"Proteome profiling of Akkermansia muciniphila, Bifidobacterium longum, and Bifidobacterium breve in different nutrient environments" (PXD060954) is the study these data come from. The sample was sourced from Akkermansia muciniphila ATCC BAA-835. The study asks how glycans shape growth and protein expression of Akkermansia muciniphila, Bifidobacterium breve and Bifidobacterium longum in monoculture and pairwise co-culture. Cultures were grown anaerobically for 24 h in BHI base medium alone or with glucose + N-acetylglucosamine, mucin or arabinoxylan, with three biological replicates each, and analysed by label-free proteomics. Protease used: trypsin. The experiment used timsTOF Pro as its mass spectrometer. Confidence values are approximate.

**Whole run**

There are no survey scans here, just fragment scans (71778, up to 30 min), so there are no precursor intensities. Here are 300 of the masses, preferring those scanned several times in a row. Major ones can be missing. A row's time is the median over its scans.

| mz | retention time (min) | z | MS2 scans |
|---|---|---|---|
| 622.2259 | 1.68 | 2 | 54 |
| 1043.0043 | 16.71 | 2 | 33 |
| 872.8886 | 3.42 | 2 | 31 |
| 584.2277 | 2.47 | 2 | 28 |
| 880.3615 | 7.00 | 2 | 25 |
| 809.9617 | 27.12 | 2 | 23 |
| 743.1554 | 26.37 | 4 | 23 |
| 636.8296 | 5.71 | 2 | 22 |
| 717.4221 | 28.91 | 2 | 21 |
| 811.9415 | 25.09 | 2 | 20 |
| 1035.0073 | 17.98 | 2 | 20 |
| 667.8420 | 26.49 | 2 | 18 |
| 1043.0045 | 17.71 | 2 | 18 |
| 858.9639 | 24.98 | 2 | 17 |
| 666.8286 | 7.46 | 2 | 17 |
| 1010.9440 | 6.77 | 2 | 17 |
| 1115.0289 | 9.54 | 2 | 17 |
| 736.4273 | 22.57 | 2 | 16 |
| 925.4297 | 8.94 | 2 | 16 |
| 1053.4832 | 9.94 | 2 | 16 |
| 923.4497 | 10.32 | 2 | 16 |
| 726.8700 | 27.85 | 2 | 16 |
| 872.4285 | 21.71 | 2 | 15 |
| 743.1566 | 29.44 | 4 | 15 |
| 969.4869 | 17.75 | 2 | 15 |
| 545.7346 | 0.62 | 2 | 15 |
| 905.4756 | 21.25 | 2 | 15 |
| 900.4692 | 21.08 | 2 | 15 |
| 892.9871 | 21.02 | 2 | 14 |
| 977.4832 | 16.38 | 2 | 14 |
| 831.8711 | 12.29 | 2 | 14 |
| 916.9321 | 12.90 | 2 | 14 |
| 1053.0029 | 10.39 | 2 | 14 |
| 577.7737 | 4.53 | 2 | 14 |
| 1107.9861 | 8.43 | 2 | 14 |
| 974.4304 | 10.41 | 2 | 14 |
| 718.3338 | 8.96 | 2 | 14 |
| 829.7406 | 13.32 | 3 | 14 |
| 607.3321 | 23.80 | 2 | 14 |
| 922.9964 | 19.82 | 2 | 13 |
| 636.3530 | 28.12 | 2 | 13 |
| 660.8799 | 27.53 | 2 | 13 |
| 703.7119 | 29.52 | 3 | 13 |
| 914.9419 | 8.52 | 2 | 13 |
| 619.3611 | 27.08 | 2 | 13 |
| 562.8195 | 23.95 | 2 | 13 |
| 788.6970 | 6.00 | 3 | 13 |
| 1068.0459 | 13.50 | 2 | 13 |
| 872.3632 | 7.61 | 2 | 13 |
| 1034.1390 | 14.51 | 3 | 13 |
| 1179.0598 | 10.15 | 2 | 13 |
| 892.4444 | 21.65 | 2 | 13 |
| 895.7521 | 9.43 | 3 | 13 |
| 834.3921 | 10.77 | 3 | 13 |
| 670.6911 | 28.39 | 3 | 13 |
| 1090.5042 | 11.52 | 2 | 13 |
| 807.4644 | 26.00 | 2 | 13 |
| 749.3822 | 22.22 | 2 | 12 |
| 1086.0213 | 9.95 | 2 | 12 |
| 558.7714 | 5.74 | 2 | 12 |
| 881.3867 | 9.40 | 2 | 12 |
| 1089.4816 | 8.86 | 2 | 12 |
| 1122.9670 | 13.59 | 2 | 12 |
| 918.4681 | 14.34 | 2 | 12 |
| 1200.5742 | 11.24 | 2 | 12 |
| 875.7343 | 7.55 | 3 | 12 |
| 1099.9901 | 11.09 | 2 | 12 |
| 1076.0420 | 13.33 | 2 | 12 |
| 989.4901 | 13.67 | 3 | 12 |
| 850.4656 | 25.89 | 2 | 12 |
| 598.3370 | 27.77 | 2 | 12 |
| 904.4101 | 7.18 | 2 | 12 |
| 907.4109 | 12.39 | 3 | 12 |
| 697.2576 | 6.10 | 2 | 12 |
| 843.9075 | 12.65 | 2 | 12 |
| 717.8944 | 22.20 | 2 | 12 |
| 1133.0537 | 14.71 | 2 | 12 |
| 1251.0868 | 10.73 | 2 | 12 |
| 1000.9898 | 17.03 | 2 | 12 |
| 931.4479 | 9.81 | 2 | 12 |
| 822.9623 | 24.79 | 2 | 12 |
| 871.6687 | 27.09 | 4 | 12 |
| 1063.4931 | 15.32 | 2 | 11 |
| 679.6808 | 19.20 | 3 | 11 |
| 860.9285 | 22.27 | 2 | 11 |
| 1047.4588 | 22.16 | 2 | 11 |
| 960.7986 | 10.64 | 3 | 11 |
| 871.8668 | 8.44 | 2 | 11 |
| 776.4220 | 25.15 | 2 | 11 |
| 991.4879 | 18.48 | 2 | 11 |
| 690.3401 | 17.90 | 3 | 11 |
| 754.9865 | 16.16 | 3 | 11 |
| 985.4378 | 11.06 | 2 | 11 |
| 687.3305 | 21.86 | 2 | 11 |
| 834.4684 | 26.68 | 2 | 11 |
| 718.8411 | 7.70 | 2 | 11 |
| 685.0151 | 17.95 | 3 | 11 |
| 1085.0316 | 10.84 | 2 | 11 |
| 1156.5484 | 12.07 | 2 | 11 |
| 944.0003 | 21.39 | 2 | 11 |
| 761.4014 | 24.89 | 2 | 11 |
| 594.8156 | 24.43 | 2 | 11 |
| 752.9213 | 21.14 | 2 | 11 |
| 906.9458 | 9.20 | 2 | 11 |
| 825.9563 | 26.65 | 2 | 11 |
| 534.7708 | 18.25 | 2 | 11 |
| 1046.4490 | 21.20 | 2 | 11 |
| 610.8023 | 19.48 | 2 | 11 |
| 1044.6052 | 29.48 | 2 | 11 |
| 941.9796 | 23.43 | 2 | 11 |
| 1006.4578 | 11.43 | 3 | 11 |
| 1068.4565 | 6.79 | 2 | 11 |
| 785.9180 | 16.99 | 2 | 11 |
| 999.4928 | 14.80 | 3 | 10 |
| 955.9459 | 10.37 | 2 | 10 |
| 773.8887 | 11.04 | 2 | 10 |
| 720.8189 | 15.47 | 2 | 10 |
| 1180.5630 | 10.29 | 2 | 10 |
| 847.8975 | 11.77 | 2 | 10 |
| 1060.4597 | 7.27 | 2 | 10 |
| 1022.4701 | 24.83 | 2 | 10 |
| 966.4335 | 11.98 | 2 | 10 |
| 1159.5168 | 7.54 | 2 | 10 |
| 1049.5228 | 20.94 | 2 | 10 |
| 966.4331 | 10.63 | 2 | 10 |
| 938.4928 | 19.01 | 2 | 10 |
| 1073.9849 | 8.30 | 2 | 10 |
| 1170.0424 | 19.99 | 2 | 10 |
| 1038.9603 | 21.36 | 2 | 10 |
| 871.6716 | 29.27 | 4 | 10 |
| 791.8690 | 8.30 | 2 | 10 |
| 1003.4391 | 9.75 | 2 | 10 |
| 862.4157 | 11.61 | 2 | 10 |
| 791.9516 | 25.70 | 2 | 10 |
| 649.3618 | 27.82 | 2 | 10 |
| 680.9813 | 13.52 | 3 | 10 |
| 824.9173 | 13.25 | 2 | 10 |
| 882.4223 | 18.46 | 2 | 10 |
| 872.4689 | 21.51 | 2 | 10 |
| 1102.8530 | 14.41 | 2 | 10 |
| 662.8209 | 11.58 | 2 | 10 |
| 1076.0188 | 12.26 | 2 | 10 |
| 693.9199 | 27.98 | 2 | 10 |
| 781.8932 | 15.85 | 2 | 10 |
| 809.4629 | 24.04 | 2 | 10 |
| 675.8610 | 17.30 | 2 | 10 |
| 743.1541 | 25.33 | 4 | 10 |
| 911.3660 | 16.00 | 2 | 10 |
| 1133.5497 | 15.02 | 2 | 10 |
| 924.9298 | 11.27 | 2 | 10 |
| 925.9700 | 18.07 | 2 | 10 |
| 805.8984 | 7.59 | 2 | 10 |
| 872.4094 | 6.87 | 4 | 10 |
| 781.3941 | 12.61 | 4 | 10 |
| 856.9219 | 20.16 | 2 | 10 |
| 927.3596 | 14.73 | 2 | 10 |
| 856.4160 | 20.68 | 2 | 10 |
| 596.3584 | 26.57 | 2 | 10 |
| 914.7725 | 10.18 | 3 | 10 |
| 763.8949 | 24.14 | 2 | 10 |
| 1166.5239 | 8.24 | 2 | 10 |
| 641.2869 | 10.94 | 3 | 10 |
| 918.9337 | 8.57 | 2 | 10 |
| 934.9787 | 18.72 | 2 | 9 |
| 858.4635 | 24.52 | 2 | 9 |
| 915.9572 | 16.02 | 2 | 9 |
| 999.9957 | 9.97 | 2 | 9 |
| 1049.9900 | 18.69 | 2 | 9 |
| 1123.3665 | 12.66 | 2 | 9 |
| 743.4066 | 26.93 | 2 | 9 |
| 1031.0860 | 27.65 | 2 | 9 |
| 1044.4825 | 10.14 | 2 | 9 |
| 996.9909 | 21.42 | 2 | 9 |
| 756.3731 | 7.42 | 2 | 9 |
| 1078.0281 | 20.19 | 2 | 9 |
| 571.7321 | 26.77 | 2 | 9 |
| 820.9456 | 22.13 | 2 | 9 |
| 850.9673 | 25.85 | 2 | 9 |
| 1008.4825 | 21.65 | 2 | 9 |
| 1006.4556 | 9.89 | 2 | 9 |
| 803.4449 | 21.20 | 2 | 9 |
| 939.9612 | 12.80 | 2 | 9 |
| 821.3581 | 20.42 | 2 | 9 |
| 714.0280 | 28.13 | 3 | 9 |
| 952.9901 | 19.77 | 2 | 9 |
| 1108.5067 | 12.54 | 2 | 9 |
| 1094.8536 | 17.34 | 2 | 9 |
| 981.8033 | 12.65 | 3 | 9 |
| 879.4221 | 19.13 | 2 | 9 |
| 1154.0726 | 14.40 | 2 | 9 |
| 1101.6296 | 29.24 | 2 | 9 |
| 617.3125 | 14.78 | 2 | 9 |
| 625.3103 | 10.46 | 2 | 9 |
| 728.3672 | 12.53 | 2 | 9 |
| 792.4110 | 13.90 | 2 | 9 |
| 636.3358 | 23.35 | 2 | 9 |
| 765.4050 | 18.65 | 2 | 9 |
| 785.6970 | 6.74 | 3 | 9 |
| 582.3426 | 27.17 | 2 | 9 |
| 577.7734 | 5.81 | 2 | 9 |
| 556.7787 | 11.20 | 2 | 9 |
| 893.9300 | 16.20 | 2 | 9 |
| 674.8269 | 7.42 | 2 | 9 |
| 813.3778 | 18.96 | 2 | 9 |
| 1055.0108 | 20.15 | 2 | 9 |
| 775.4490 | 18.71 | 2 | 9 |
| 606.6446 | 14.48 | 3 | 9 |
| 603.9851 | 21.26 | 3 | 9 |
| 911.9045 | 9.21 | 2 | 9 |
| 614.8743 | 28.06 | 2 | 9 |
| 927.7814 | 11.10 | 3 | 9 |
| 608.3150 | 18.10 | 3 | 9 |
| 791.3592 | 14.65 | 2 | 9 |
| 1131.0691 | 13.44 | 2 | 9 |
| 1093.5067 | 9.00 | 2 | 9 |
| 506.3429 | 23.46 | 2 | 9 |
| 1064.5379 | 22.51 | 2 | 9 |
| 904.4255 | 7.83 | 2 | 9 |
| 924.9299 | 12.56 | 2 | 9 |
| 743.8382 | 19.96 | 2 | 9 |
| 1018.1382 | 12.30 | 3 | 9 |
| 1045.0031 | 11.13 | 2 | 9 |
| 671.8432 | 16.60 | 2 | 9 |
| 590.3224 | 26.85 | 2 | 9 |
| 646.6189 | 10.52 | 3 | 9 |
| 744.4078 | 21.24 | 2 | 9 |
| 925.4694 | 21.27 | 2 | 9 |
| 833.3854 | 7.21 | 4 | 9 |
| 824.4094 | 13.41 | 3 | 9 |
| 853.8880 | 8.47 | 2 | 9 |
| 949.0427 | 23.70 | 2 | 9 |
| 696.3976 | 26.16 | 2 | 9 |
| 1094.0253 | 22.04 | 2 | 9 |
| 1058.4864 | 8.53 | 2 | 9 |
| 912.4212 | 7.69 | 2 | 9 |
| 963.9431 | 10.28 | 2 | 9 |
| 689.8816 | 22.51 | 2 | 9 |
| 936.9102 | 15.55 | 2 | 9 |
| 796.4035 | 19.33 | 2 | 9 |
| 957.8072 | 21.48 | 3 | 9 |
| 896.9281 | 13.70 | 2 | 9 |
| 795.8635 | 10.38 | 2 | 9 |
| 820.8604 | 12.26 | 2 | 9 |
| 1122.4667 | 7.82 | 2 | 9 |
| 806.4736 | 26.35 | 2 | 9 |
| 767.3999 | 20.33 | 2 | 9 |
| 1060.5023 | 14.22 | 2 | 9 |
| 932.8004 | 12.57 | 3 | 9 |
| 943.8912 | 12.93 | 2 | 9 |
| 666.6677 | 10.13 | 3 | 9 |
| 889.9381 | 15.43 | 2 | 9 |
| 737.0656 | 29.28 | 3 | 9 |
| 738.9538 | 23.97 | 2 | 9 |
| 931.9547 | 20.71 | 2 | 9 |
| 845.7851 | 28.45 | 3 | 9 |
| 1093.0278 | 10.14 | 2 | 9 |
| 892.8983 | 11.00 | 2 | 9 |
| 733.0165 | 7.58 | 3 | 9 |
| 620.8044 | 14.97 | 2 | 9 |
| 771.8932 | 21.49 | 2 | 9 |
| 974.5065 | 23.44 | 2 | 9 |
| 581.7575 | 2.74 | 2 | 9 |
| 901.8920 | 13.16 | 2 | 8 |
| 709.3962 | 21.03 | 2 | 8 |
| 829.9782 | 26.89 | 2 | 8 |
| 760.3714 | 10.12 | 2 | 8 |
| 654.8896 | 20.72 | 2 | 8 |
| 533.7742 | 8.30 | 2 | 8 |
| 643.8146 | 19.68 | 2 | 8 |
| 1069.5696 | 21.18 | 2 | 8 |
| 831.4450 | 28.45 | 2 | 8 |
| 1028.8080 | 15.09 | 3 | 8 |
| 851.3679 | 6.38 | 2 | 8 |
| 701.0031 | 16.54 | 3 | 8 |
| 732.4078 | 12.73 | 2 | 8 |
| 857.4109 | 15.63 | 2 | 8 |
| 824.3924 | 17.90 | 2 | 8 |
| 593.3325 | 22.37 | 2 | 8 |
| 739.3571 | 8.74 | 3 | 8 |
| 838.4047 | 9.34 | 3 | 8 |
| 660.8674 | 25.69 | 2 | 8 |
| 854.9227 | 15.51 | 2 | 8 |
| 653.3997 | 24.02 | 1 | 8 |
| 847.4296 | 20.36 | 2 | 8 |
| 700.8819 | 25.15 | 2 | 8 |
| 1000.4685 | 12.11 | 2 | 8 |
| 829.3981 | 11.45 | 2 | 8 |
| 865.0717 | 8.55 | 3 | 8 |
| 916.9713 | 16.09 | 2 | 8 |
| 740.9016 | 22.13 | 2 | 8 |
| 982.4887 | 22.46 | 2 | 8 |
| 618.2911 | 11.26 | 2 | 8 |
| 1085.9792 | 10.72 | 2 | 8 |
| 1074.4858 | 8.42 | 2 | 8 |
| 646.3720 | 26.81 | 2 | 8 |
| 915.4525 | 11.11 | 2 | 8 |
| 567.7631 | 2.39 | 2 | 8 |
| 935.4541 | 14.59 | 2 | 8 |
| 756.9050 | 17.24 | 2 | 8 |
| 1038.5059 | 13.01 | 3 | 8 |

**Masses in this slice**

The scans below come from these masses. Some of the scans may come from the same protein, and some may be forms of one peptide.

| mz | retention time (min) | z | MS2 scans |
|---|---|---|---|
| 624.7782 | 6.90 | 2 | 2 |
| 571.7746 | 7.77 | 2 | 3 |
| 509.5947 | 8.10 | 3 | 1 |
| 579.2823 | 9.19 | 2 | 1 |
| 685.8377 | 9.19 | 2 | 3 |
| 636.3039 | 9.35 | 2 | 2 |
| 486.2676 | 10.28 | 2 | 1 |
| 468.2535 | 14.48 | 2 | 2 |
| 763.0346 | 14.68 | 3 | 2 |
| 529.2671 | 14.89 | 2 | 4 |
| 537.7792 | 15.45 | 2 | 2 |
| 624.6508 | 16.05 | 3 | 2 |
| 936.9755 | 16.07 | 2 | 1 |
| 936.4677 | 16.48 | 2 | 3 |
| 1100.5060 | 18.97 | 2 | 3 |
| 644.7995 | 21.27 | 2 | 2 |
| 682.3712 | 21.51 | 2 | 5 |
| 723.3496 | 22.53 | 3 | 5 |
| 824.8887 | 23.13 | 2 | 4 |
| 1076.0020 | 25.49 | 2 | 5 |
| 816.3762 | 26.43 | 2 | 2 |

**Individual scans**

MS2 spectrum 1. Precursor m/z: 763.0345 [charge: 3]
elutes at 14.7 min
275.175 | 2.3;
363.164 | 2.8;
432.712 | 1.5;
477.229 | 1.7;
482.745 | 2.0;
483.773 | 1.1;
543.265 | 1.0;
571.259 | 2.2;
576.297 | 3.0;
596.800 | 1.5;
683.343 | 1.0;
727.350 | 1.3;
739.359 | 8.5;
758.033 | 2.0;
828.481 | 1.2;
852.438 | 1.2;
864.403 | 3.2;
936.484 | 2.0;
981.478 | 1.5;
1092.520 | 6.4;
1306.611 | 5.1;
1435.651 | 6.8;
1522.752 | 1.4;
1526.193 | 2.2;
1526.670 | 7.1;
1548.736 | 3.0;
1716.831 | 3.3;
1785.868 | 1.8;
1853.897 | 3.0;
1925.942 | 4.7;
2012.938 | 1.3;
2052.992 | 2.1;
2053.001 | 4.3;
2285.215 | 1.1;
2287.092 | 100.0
Best match: AYQAHGVHVEVDEIYVSDGAK
Estimated confidence: 99%
Identified fragments:
y3	275.175
y5	477.229
y6	576.297
y7	739.359
y8	852.438
y9	981.478
y16	1716.831
y17	1853.897
y19	2053.001
b3	363.164
b5	571.259
b7	727.350
b8	864.403
b8++	432.712
b10	1092.520
b12	1306.611
b13	1435.651
b14	1548.736
b18	2012.938
a5	543.265
prec	2287.092

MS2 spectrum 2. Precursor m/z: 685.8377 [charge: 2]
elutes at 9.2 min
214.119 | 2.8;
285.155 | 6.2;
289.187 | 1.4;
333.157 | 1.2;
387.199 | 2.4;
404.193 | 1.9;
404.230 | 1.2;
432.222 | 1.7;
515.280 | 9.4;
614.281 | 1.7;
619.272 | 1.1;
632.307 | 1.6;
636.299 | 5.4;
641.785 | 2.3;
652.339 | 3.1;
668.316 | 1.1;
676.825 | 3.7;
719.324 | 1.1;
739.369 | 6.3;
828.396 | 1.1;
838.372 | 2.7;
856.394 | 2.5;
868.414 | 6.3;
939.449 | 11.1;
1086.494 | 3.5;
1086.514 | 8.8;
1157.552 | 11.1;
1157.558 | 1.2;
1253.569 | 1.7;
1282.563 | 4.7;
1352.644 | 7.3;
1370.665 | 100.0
Best match: VNAFAESHPEAAK
Estimated confidence: 99%
Identified fragments:
y3	289.187
y5	515.280
y6	652.339
y7	739.369
y8	868.414
y9	939.449
y10	1086.514
y11	1157.558
y12++	636.299
b2	214.119
b3	285.155
b4	432.222
b6	632.307
b7	719.324
b8	856.394
y12-H2O	1253.569
b6-H2O	614.281
b8-H2O	838.372
a4	404.230
a8	828.396
prec-H2O++	676.825
prec	1370.665
internal-NAF	333.157
internal-NAFA	404.193

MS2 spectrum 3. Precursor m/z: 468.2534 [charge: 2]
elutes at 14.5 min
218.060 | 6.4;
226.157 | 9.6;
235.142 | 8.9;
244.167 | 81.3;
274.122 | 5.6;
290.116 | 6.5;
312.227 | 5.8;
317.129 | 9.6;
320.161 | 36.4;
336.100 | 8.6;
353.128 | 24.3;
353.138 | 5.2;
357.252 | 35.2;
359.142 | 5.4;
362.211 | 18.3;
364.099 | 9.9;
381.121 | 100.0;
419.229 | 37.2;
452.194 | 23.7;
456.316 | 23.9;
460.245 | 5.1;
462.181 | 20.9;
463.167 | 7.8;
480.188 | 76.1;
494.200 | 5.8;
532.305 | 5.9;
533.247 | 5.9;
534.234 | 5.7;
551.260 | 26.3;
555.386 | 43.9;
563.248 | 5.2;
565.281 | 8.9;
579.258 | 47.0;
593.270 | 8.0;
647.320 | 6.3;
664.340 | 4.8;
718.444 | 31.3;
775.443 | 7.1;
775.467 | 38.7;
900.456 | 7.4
Best match: C[+57.0215]GYVVIPK
Estimated confidence: 99%
Identified fragments:
y2	244.167
y3	357.252
y4	456.316
y5	555.386
y6	718.444
y7	775.467
b2	218.060
b3	381.121
b4	480.188
b5	579.258
b4-H2O	462.181
a3	353.128
a4	452.194
a5	551.260
internal-VVI	312.227
internal-GYV	320.161
internal-GYVV	419.229

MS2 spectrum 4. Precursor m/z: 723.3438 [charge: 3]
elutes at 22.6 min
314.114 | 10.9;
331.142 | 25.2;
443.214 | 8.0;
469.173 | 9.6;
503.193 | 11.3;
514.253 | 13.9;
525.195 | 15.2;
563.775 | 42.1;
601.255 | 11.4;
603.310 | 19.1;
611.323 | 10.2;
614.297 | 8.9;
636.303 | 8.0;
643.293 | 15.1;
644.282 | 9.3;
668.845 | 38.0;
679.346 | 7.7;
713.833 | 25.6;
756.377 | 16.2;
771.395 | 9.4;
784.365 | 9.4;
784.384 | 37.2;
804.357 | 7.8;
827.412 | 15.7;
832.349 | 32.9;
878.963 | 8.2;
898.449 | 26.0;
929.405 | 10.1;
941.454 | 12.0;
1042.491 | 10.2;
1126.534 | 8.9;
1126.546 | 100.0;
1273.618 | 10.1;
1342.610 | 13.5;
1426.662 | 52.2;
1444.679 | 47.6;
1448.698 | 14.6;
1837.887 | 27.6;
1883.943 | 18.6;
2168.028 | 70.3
Best match: C[+57.0215]GIGDVTEPLPMAAIEAMHR
Estimated confidence: 99%
Identified fragments:
y3	443.214
y4	514.253
y5	643.293
y6	756.377
y7	827.412
y8	898.449
y10	1126.546
y10++	563.775
y12++	668.845
y17	1837.887
b3	331.142
b5	503.193
b8	832.349
b9	929.405
b10	1042.491
y11-H2O++	611.323
y13-NH3	1448.698
a8	804.357
prec	2168.028

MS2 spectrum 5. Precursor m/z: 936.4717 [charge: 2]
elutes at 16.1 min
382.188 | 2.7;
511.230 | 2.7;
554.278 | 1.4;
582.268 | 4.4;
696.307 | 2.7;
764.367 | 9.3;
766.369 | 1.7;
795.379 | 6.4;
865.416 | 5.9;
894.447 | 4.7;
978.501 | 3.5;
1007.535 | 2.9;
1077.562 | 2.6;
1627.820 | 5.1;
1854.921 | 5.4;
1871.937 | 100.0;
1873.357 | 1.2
Best match: MLHEANVVITPGSGFGSR
Estimated confidence: 99%
Identified fragments:
y8	764.367
y9	865.416
y10	978.501
y11	1077.562
y16	1627.820
b3	382.188
b4	511.230
b5	582.268
b6	696.307
b7	795.379
b8	894.447
b9	1007.535
prec	1871.937

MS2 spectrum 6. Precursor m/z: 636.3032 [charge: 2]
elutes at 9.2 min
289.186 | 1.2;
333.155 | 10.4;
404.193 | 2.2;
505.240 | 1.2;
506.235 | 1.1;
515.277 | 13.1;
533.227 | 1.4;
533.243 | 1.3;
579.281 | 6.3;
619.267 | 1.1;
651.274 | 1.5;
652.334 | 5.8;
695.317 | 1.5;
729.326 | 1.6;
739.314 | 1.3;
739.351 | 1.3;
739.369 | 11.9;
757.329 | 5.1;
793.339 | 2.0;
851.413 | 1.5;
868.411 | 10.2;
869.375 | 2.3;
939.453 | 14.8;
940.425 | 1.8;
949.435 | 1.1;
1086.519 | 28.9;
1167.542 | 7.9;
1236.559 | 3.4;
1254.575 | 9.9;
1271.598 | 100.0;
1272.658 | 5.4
Compared with scan 2, the neutral mass is about 99.07 Da lighter. The peaks in common include scan 2's y3, y5, y6, y7, y8, y9 and y10. Shifted by that mass: scan 2's b4 to 333.155 (b3 here), b6 to 533.243 (b5 here), b8 to 757.329 (b7 here).
Best match: NAFAESHPEAAK
Estimated confidence: 99%
Identified fragments:
y3	289.186
y5	515.277
y6	652.334
y7	739.369
y8	868.411
y9	939.453
y10	1086.519
y11++	579.281
b3	333.155
b4	404.193
b5	533.243
b7	757.329
b7-H2O	739.314
a5	505.240
a7	729.326
prec	1271.598

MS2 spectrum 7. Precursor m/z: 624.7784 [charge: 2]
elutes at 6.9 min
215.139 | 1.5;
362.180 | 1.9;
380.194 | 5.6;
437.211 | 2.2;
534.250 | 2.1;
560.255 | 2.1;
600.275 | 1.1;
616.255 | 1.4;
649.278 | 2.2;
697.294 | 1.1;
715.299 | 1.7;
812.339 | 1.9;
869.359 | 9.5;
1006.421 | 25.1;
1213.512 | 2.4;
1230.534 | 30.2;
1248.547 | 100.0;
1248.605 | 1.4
Best match: ELHGYDSEGNK
Estimated confidence: 99%
Identified fragments:
y5	534.250
y6	649.278
y7	812.339
y8	869.359
y9	1006.421
y10++	560.255
b3	380.194
b4	437.211
b5	600.275
b6	715.299
b3-H2O	362.180
b6-H2O	697.294
a2	215.139
prec-NH3++	616.255
prec	1248.547

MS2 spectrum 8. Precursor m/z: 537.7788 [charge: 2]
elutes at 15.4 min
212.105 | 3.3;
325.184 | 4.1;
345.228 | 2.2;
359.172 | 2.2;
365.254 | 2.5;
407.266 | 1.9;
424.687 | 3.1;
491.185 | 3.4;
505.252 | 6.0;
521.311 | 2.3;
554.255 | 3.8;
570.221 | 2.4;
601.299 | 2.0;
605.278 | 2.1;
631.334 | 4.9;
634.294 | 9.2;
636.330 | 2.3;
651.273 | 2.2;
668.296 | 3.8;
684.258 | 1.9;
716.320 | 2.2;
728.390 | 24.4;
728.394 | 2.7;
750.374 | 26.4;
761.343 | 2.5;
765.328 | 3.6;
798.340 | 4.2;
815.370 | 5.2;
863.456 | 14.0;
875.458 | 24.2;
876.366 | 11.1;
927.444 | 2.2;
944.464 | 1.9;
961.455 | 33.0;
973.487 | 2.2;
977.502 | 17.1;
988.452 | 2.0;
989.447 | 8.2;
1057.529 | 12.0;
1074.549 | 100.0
Best match: PNINDNFLK
Estimated confidence: 99%
Identified fragments:
y3	407.266
y4	521.311
y5	636.330
y6	750.374
y7	863.456
y8	977.502
b2	212.105
b3	325.184
b5	554.255
b6	668.296
b7	815.370
b6-NH3	651.273
b7-NH3	798.340
prec	1074.549
internal-NDNF	491.185

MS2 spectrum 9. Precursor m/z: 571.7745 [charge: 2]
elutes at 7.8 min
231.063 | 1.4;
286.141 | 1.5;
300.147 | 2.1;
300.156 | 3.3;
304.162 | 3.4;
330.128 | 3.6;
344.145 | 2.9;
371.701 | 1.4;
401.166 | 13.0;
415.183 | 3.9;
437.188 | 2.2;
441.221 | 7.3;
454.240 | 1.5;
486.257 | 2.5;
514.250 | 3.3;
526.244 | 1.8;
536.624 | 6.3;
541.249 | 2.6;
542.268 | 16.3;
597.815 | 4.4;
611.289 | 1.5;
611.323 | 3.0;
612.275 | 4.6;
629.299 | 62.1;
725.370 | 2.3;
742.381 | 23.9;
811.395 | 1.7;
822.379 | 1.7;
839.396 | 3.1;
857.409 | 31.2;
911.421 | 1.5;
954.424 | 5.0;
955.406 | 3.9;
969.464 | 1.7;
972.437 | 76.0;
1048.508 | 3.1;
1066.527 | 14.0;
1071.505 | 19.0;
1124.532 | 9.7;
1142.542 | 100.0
Best match: AVDDLSTHER
Estimated confidence: 99%
Identified fragments:
y2	304.162
y3	441.221
y4	542.268
y5	629.299
y6	742.381
y7	857.409
y8	972.437
y9	1071.505
b3	286.141
b4	401.166
b5	514.250
b8	839.396
y5-H2O	611.289
y5-NH3	612.275
y8-H2O	954.424
y8-NH3	955.406
a5	486.257
a8	811.395
prec	1142.542
internal-DD	231.063
internal-VDD	330.128
internal-DDL	344.145

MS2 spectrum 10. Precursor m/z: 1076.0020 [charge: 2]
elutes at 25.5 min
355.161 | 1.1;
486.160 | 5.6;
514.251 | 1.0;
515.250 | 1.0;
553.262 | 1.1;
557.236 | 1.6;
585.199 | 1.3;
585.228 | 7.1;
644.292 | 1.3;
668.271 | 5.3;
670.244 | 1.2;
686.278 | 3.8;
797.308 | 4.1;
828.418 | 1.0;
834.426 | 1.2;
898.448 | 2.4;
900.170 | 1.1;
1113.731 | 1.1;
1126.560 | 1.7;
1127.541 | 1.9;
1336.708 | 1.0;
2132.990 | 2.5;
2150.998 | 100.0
Best match: C[+39.9949]GIGDVTEPLPMAAIEAMHR
Estimated confidence: 35%
Identified fragments:
y4	514.251
y8	898.448
y10	1126.560
b5	486.160
b6	585.228
b7	686.278
b7-H2O	668.271
b8-H2O	797.308
a6	557.236
prec	2150.998

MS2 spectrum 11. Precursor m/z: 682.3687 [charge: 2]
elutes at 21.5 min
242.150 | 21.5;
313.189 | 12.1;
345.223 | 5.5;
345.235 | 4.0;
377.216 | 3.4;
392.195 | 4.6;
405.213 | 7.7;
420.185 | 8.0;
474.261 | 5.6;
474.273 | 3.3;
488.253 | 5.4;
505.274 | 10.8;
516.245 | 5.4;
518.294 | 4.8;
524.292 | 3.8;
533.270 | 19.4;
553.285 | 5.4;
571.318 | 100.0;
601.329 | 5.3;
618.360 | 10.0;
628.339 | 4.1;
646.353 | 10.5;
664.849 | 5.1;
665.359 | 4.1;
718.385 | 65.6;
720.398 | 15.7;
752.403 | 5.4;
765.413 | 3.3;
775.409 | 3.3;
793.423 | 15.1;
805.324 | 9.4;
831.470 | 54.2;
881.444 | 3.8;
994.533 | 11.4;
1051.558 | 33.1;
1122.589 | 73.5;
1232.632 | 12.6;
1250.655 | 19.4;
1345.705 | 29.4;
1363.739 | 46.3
Best match: LQAGYLFPEIGR
Estimated confidence: 99%
Identified fragments:
y3	345.223
y4	474.261
y5	571.318
y6	718.385
y7	831.470
y8	994.533
y9	1051.558
y10	1122.589
y11	1250.655
b2	242.150
b3	313.189
b5	533.270
b6	646.353
b7	793.423
y10-NH3++	553.285
y11-H2O	1232.632
b5-NH3	516.245
b6-H2O	628.339
b7-H2O	775.409
a5	505.274
a6	618.360
prec	1363.739
internal-AGYL	405.213
internal-QAGY	420.185

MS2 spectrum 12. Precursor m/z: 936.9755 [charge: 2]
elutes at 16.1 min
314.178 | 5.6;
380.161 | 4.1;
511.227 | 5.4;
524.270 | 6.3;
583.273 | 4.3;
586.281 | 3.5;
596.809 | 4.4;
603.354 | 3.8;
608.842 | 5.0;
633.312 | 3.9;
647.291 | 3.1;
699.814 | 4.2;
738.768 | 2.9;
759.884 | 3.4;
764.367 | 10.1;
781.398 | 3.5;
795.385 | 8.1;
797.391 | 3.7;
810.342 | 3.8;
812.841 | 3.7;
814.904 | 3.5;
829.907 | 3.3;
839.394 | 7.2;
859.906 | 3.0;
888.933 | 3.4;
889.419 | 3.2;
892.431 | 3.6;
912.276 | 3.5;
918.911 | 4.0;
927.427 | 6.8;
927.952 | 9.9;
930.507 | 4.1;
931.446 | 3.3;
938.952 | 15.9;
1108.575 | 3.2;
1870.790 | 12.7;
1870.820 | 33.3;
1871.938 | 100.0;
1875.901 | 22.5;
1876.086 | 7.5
Best match: MLHEANVVITPGSGFGSR as its M+1 isotope
Estimated confidence: 50%
Identified fragments:
y8	764.367
b4	511.227
b7	795.385
b10	1108.575
b16-NH3++	797.391
prec-NH3++	927.952
prec	1871.938

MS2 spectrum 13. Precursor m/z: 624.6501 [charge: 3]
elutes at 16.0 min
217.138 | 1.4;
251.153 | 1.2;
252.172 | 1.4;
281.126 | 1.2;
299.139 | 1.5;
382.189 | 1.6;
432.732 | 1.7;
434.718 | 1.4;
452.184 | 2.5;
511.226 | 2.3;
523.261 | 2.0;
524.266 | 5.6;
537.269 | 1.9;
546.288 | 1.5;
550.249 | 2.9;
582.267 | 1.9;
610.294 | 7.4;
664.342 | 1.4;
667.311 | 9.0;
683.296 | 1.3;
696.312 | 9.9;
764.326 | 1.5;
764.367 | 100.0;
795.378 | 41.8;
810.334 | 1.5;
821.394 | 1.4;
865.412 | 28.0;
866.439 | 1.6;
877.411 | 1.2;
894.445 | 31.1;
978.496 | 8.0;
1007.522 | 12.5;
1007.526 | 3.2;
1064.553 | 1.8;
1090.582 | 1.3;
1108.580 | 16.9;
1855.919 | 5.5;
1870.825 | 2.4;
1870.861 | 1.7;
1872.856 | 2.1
The same neutral mass as scan 5, at another charge and at about the same time. Recurring here: that scan's b5, b6, b7, b8, b9, y8, y9 and y10.
Best match: MLHEANVVITPGSGFGSR
Estimated confidence: 99%
Identified fragments:
y5	523.261
y6	610.294
y7	667.311
y8	764.367
y9	865.412
y10	978.496
b3	382.189
b4	511.226
b5	582.267
b6	696.312
b7	795.378
b8	894.445
b9	1007.526
b10	1108.580
b8-NH3	877.411
a2	217.138
internal-HEAN	452.184

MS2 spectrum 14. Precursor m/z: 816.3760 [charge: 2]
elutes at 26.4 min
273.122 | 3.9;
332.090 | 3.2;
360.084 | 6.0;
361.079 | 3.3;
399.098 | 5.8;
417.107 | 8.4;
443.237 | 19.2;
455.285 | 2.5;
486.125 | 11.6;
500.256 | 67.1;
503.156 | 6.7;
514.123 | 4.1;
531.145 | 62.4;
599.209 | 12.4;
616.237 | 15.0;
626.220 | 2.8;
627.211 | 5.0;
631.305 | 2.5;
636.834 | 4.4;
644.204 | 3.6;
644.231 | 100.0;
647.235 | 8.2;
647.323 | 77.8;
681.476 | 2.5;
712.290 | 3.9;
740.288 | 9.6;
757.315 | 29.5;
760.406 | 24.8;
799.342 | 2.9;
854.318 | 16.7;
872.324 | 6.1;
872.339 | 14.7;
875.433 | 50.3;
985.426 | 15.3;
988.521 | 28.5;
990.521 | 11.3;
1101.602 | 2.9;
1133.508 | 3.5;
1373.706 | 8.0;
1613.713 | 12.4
Best match: C[+39.9949]DTGNILDIFGPGNR
Estimated confidence: 75%
Identified fragments:
y4	443.237
y5	500.256
y6	647.323
y7	760.406
y8	875.433
y9	988.521
y10	1101.602
y12++	636.834
y13	1373.706
b3	360.084
b4	417.107
b5	531.145
b6	644.231
b7	757.315
b8	872.339
b9	985.426
b4-H2O	399.098
b5-NH3	514.123
b6-H2O	626.220
b6-NH3	627.211
b7-NH3	740.288
a3	332.090
a5	503.156
a6	616.237
internal-ILDI	455.285

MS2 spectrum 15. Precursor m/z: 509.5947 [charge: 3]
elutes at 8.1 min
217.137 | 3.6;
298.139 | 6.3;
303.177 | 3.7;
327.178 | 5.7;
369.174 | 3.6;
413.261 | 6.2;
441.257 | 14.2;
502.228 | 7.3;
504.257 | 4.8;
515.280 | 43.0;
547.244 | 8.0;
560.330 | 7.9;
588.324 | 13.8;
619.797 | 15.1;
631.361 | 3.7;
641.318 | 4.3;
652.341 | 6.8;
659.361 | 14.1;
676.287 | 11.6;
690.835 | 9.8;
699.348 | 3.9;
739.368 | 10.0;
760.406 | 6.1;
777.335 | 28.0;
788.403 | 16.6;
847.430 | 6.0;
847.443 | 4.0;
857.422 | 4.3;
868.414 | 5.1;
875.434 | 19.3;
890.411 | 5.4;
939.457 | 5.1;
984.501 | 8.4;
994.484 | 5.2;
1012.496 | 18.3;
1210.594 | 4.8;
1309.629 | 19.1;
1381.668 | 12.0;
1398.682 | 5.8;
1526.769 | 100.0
Relative to scan 2, the neutral mass is about 156.10 Da heavier. Shared peaks include scan 2's y5, y6, y7, y8 and y9. Shifted by that mass: scan 2's b3 to 441.257 (b4 here), b4 to 588.324 (b5 here), b6 to 788.403 (b7 here), b7 to 875.434 (b8 here), b8 to 1012.496 (b9 here).
Best match: RVNAFAESHPEAAK
Estimated confidence: 99%
Identified fragments:
y5	515.280
y6	652.341
y7	739.368
y8	868.414
y9	939.457
b4	441.257
b5	588.324
b6	659.361
b7	788.403
b8	875.434
b9	1012.496
b11++	619.797
b12	1309.629
b13++	690.835
b8-H2O	857.422
b9-H2O	994.484
a4	413.261
a5	560.330
a7	760.406
a8	847.443
a9	984.501
prec	1526.769
internal-PEA	298.139
internal-PEAA	369.174

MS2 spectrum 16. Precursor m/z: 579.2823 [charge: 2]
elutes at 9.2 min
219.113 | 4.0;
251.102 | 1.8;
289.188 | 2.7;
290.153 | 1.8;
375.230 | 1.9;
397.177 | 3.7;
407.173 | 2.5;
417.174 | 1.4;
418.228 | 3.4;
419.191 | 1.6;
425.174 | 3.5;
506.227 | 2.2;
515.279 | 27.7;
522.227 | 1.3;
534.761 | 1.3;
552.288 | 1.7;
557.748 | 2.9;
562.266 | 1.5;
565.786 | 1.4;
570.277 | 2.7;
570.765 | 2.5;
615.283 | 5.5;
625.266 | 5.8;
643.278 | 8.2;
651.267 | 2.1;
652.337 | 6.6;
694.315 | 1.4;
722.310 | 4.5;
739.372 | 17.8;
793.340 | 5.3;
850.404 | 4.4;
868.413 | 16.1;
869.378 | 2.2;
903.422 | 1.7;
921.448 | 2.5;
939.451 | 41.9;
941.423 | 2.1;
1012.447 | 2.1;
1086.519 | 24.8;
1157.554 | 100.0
Compared with scan 6, this peptide measures about 114.04 Da lighter. Recurring here: scan 6's y3, y5, y6, y7, y8, y9 and y10. Moved by the same mass: scan 6's b3 to 219.113 (b2 here), b4 to 290.153 (b3 here), b5 to 419.191 (b4 here), b7 to 643.278 (b6 here).
Best match: AFAESHPEAAK
Estimated confidence: 99%
Identified fragments:
y3	289.188
y4	418.228
y5	515.279
y6	652.337
y7	739.372
y8	868.413
y9	939.451
y10	1086.519
b2	219.113
b3	290.153
b4	419.191
b5	506.227
b6	643.278
b8	869.378
y8-H2O	850.404
y9-H2O	921.448
y10-H2O++	534.761
b6-H2O	625.266
a6	615.283
prec-H2O++	570.277
prec-NH3++	570.765
prec	1157.554
internal-AESH	425.174

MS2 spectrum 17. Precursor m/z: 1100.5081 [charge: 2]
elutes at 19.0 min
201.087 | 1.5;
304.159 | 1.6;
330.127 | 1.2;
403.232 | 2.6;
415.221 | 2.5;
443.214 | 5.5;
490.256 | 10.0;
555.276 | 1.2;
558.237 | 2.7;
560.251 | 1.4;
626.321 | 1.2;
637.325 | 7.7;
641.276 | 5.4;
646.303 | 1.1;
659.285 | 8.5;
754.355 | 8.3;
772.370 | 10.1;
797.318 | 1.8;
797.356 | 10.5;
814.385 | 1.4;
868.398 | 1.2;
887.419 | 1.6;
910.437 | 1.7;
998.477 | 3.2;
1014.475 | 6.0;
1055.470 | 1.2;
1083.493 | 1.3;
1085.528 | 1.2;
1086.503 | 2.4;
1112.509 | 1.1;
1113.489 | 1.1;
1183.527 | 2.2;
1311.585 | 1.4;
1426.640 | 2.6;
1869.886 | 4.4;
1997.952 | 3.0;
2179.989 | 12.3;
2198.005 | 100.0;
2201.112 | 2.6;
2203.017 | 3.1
Best match: C[+57.0215]GIGDVTEPLPM[+15.9949]AAIEAM[+15.9949]HR
Estimated confidence: 60%
Identified fragments:
y5	659.285
y6	772.370
y17	1869.886
y5-H2O	641.276
y6-H2O	754.355
Further peaks fit a co-eluting peptide: AEEIDTINQADSLC[+57.0215]FSVER [z=2] - b2 201.087, y2 304.159, b3 330.127, y3 403.232, b4 443.214, b5 558.237, y6 797.356, b9 1014.475, y9 1112.509

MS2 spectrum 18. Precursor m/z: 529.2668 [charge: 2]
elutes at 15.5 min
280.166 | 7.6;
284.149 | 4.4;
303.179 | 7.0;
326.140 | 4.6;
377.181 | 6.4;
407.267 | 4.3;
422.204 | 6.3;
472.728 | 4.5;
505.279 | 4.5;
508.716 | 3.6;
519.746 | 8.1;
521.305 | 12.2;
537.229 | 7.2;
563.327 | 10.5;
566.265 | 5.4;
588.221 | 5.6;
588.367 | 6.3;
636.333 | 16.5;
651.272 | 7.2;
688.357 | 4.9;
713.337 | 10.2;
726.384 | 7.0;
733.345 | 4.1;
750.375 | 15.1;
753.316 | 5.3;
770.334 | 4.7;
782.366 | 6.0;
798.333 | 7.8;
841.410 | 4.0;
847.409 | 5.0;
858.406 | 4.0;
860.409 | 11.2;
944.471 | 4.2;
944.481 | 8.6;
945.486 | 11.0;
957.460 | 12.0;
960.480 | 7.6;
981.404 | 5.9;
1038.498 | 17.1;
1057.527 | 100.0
Compared with scan 8, the neutral mass is about 17.02 Da lighter. Shared peaks include scan 8's y3, y4, y5 and y6. Moved by the same mass: scan 8's b5 to 537.229, b6 to 651.272, b7 to 798.333, y8 to 960.480.
Best match: PN[-17.0265]INDNFLK
Estimated confidence: 70%
Identified fragments:
y3	407.267
y4	521.305
y5	636.333
y6	750.375
y8	960.480
b4	422.204
b5	537.229
b6	651.272
b7	798.333
y6-NH3	733.345
a3	280.166
prec	1057.527

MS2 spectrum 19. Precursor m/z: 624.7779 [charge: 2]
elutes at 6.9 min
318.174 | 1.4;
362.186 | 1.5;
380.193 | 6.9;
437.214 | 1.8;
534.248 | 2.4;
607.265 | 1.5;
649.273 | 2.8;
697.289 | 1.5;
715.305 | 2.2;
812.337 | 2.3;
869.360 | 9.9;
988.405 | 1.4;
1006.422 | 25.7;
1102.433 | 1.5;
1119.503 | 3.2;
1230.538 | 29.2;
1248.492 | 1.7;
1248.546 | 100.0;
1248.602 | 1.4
Same precursor as scan 7 and at about the same time. The peaks in common include that scan's b3, b4, b6, y5, y6, y7, y8 and y9.
Best match: ELHGYDSEGNK
Estimated confidence: 99%
Identified fragments:
y3	318.174
y5	534.248
y6	649.273
y7	812.337
y8	869.360
y9	1006.422
y10	1119.503
b3	380.193
b4	437.214
b6	715.305
b9	988.405
b10	1102.433
b3-H2O	362.186
b6-H2O	697.289
prec	1248.546

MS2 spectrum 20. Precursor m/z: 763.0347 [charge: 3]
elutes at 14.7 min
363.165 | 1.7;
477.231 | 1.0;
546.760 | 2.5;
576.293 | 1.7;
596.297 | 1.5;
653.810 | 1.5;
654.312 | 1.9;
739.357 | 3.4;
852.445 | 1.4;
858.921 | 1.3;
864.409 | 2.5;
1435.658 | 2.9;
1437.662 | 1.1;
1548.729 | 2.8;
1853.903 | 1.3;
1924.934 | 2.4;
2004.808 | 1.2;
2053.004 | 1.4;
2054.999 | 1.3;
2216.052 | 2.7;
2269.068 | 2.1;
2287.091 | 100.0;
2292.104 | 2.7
The same precursor as scan 1 and at about the same time. Recurring here: that scan's b13, b14, y5, y6, y7, y8, y17 and y19.
Best match: AYQAHGVHVEVDEIYVSDGAK
Estimated confidence: 99%
Identified fragments:
y5	477.231
y6	576.293
y7	739.357
y8	852.445
y16++	858.921
y17	1853.903
y18	1924.934
y19	2053.004
y20	2216.052
b3	363.165
b8	864.409
b10++	546.760
b11++	596.297
b12++	653.810
b13	1435.658
b14	1548.729
prec	2287.091
b12++ isotope	654.312

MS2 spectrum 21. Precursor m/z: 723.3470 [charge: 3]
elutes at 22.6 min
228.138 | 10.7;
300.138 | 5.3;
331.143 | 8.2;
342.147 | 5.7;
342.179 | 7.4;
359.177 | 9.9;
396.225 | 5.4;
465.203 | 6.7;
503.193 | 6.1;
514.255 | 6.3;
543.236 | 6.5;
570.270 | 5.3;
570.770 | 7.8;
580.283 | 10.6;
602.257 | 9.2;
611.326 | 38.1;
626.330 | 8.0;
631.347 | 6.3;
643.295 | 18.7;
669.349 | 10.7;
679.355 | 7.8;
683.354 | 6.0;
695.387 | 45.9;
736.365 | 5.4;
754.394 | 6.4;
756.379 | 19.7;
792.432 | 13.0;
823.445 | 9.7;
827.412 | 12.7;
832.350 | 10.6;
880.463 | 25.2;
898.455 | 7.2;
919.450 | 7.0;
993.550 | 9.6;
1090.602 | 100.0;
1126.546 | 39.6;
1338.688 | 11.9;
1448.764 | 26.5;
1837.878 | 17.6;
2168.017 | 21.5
Same precursor as scan 4 and at about the same time. The peaks in common include scan 4's b8, y4, y5, y6, y7, y8, y10 and y17.
Best match: C[+57.0215]GIGDVTEPLPMAAIEAMHR
Estimated confidence: 99%
Identified fragments:
y4	514.255
y5	643.295
y6	756.379
y7	827.412
y8	898.455
y10	1126.546
y17	1837.878
y17++	919.450
b3	331.143
b5	503.193
b6	602.257
b8	832.350
prec	2168.017
internal-PMA	300.138

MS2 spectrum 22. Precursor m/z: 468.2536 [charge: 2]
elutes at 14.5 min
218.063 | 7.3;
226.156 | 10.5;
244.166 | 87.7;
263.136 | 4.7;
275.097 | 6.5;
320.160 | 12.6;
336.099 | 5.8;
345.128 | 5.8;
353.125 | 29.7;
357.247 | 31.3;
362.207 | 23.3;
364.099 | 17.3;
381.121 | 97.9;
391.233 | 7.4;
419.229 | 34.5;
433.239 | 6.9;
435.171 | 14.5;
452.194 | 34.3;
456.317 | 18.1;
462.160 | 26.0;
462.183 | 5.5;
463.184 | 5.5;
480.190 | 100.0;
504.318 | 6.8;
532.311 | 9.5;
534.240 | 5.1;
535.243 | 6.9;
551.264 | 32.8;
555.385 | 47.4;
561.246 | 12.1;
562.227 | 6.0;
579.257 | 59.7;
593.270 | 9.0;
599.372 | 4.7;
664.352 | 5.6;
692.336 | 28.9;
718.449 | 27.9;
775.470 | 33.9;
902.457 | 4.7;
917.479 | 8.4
Same precursor as scan 3 and at about the same time. The peaks in common include scan 3's b4, b5, y2, y3, y4, y5, y6 and y7.
Best match: C[+57.0215]GYVVIPK
Estimated confidence: 99%
Identified fragments:
y2	244.166
y3	357.247
y4	456.317
y5	555.385
y6	718.449
y7	775.470
b3	381.121
b4	480.190
b5	579.257
b6	692.336
y2-H2O	226.156
b4-H2O	462.183
b5-H2O	561.246
a3	353.125
a4	452.194
a5	551.264
internal-YV	263.136
internal-GYV	320.160
internal-YVV	362.207
internal-GYVV	419.229

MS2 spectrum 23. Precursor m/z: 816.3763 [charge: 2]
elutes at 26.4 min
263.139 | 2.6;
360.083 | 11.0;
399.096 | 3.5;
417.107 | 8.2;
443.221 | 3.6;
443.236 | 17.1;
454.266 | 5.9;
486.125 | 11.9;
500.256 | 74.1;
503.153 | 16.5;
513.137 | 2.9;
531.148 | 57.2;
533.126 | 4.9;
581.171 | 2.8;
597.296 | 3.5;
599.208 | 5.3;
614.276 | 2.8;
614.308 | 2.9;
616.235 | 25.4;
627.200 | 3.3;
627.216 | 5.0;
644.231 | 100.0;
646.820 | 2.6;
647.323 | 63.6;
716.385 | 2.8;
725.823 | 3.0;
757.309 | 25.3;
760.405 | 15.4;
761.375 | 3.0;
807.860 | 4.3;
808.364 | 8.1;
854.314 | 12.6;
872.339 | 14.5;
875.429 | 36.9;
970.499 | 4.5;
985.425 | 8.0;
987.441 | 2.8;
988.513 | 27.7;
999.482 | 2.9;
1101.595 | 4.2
Best match: C[+39.9949]DTGNILDIFGPGNR
Estimated confidence: 70%
Identified fragments:
y4	443.236
y5	500.256
y6	647.323
y7	760.405
y8	875.429
y9	988.513
y10	1101.595
b3	360.083
b4	417.107
b5	531.148
b6	644.231
b7	757.309
b8	872.339
b9	985.425
y9-H2O	970.499
b4-H2O	399.096
b5-H2O	513.137
b6-NH3	627.200
a5	503.153
a6	616.235
prec-NH3++	807.860
prec-NH3++ isotope	808.364

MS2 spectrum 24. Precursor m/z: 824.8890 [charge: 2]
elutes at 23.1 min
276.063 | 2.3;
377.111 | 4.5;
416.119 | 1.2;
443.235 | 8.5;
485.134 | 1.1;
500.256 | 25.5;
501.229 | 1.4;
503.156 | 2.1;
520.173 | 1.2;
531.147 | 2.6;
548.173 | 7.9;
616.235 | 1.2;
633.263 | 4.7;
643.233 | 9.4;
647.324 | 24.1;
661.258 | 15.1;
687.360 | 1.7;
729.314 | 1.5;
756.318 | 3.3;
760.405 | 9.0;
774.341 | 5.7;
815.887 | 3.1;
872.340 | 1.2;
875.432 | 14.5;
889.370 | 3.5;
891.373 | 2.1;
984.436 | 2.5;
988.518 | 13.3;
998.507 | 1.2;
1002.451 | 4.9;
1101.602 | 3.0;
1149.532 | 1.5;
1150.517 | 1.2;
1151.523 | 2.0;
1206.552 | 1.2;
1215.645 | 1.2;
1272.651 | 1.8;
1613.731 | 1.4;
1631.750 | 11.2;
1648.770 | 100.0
Best match: C[+57.0215]DTGNILDIFGPGNR
Estimated confidence: 99%
Identified fragments:
y4	443.235
y5	500.256
y6	647.324
y7	760.405
y8	875.432
y9	988.518
y10	1101.602
y11	1215.645
y13++	687.360
b2	276.063
b3	377.111
b5	548.173
b6	661.258
b7	774.341
b8	889.370
b9	1002.451
b11	1206.552
b4-H2O	416.119
b5-NH3	531.147
b8-NH3	872.340
b9-H2O	984.436
a6	633.263
prec-H2O++	815.887
prec	1648.770

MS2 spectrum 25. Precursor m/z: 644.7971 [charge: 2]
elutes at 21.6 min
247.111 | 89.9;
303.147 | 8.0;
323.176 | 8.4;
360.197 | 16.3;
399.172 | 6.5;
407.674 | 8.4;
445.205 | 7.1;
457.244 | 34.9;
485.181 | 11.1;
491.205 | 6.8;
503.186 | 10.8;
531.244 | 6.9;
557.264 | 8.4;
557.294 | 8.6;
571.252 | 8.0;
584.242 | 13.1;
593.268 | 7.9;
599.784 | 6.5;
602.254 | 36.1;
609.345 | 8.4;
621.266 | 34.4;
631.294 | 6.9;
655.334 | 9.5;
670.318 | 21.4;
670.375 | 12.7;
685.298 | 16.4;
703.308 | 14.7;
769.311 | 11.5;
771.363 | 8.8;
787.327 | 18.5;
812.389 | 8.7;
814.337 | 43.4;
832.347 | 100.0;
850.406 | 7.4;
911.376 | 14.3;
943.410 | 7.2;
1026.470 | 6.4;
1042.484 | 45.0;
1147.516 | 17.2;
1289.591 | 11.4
Relative to scan 4, the neutral mass is about 879.43 Da lighter. Recurring here: scan 4's b5, b8 and b10. Moved by the same mass: scan 4's y10 to 247.111 (y2 here).
Best match: C[+57.0215]GIGDVTEPLPM
Estimated confidence: 99%
Identified fragments:
y2	247.111
y3	360.197
y4	457.244
b5	503.186
b6	602.254
b7	703.308
b8	832.347
b10	1042.484
b5-H2O	485.181
b6-H2O	584.242
b7-H2O	685.298
b8-H2O	814.337
b9-H2O	911.376
a3	303.147

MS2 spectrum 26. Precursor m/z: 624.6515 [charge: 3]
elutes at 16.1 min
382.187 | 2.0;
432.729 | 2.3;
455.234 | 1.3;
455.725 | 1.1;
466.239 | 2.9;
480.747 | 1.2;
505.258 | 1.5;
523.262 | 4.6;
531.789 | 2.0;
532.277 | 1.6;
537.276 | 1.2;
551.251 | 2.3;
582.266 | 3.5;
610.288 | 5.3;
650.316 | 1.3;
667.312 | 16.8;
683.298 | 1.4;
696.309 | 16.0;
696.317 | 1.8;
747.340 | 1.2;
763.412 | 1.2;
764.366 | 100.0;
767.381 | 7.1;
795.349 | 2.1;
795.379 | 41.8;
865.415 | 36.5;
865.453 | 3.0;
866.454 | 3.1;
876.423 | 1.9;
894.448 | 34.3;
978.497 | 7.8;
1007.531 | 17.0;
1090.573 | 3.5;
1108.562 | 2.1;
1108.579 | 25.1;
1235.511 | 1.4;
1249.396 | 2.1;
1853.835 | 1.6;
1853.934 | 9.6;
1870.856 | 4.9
The same neutral mass as scan 5, in a different charge state and at about the same time. Shared peaks include scan 5's b5, b6, b7, b8, b9, y8, y9 and y10.
Best match: MLHEANVVITPGSGFGSR
Estimated confidence: 99%
Identified fragments:
y4	466.239
y5	523.262
y6	610.288
y7	667.312
y8	764.366
y9	865.415
y10	978.497
b3	382.187
b5	582.266
b6	696.317
b7	795.379
b8	894.448
b9	1007.531
b10	1108.579
y8-NH3	747.340
y10-H2O++	480.747
b10-H2O	1090.573
a7	767.381
a8	866.454

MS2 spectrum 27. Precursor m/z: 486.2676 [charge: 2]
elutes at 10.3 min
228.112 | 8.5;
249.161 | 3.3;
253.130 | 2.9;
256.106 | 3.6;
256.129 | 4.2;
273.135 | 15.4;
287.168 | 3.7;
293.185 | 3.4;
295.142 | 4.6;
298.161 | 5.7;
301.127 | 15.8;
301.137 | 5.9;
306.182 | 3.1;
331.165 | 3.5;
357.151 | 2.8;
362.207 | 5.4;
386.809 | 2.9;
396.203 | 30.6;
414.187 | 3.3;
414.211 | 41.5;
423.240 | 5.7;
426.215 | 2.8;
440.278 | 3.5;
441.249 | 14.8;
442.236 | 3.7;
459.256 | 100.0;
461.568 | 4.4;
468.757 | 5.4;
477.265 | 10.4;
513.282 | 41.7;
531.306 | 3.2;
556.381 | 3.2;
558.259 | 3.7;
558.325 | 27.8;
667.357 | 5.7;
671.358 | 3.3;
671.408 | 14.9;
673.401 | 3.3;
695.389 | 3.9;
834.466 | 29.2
Best match: HYLVPGTGK
Estimated confidence: 99%
Identified fragments:
y4	362.207
y5	459.256
y6	558.325
y7	671.408
y8	834.466
b2	301.127
b3	414.211
b4	513.282
b6	667.357
y3-H2O	287.168
y5-H2O	441.249
y5-NH3	442.236
b3-H2O	396.203
a2	273.135
prec-H2O++	477.265
internal-PGT	256.129

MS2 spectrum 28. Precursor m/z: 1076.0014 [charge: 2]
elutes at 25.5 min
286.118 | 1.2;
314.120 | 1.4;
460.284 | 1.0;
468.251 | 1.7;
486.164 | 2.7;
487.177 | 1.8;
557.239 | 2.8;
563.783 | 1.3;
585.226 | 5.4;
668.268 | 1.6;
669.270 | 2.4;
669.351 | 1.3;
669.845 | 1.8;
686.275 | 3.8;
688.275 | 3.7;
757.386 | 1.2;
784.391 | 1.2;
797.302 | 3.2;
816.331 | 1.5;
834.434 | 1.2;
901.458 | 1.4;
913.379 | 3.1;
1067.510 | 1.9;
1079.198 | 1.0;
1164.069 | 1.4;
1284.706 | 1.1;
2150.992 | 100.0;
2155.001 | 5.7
Best match: C[+39.9949]GIGDVTEPLPMAAIEAMHR
Estimated confidence: 40%
Identified fragments:
y10++	563.783
b3	314.120
b5	486.164
b6	585.226
b7	686.275
b7-H2O	668.268
b8-H2O	797.302
a3	286.118
a6	557.239
prec-NH3++	1067.510
prec	2150.992

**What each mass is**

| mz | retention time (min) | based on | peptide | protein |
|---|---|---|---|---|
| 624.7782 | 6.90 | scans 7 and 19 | ELHGYDSEGNK | LL-diaminopimelate aminotransferase (B2URC5) |
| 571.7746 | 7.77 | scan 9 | AVDDLSTHER | LL-diaminopimelate aminotransferase (B2URC5) |
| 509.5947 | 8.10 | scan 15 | RVNAFAESHPEAAK | LL-diaminopimelate aminotransferase (B2URC5) |
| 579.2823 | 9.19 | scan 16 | AFAESHPEAAK | LL-diaminopimelate aminotransferase (B2URC5) |
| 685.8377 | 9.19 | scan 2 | VNAFAESHPEAAK | LL-diaminopimelate aminotransferase (B2URC5) |
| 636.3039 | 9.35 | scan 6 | NAFAESHPEAAK | LL-diaminopimelate aminotransferase (B2URC5) |
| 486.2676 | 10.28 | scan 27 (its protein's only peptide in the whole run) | HYLVPGTGK | Multidrug export protein MepA (B2UN20) (rests on one peptide) |
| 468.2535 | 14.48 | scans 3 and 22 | C[+57.0215]GYVVIPK | LL-diaminopimelate aminotransferase (B2URC5) |
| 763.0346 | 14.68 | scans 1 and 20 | AYQAHGVHVEVDEIYVSDGAK | LL-diaminopimelate aminotransferase (B2URC5) |
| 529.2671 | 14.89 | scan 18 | PN[-17.0265]INDNFLK (uncertain) | LL-diaminopimelate aminotransferase (B2URC5), if the peptide is right |
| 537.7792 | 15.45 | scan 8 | PNINDNFLK | LL-diaminopimelate aminotransferase (B2URC5) |
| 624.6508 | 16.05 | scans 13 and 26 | MLHEANVVITPGSGFGSR | LL-diaminopimelate aminotransferase (B2URC5) |
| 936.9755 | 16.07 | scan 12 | MLHEANVVITPGSGFGSR as its M+1 isotope (only a guess) | LL-diaminopimelate aminotransferase (B2URC5), if the peptide is right |
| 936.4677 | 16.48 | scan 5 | MLHEANVVITPGSGFGSR | LL-diaminopimelate aminotransferase (B2URC5) |
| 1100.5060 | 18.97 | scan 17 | C[+57.0215]GIGDVTEPLPM[+15.9949]AAIEAM[+15.9949]HR (uncertain) | LL-diaminopimelate aminotransferase (B2URC5), if the peptide is right |
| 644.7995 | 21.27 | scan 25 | C[+57.0215]GIGDVTEPLPM | LL-diaminopimelate aminotransferase (B2URC5) |
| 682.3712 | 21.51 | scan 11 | LQAGYLFPEIGR | LL-diaminopimelate aminotransferase (B2URC5) |
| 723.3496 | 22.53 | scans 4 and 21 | C[+57.0215]GIGDVTEPLPMAAIEAMHR | LL-diaminopimelate aminotransferase (B2URC5) |
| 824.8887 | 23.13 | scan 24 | C[+57.0215]DTGNILDIFGPGNR | LL-diaminopimelate aminotransferase (B2URC5) |
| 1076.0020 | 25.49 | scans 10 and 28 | C[+39.9949]GIGDVTEPLPMAAIEAMHR (only a guess) | LL-diaminopimelate aminotransferase (B2URC5), if the peptide is right |
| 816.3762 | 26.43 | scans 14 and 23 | C[+39.9949]DTGNILDIFGPGNR (uncertain) | LL-diaminopimelate aminotransferase (B2URC5), if the peptide is right |

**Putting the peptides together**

- Scans 1, 2, 3, 4, 5, 6, 7, 8, 9, 11, 13, 15, 16, 19, 20, 21, 22, 24, 25 and 26: 14 peptides of LL-diaminopimelate aminotransferase (Amuc_1185, B2URC5). These scans cover residues 120-154, 159-188, 209-244, 378-396 and 485-502 of its 531 residues. Scans 10, 12, 14, 17, 18, 23 and 28 may belong here too.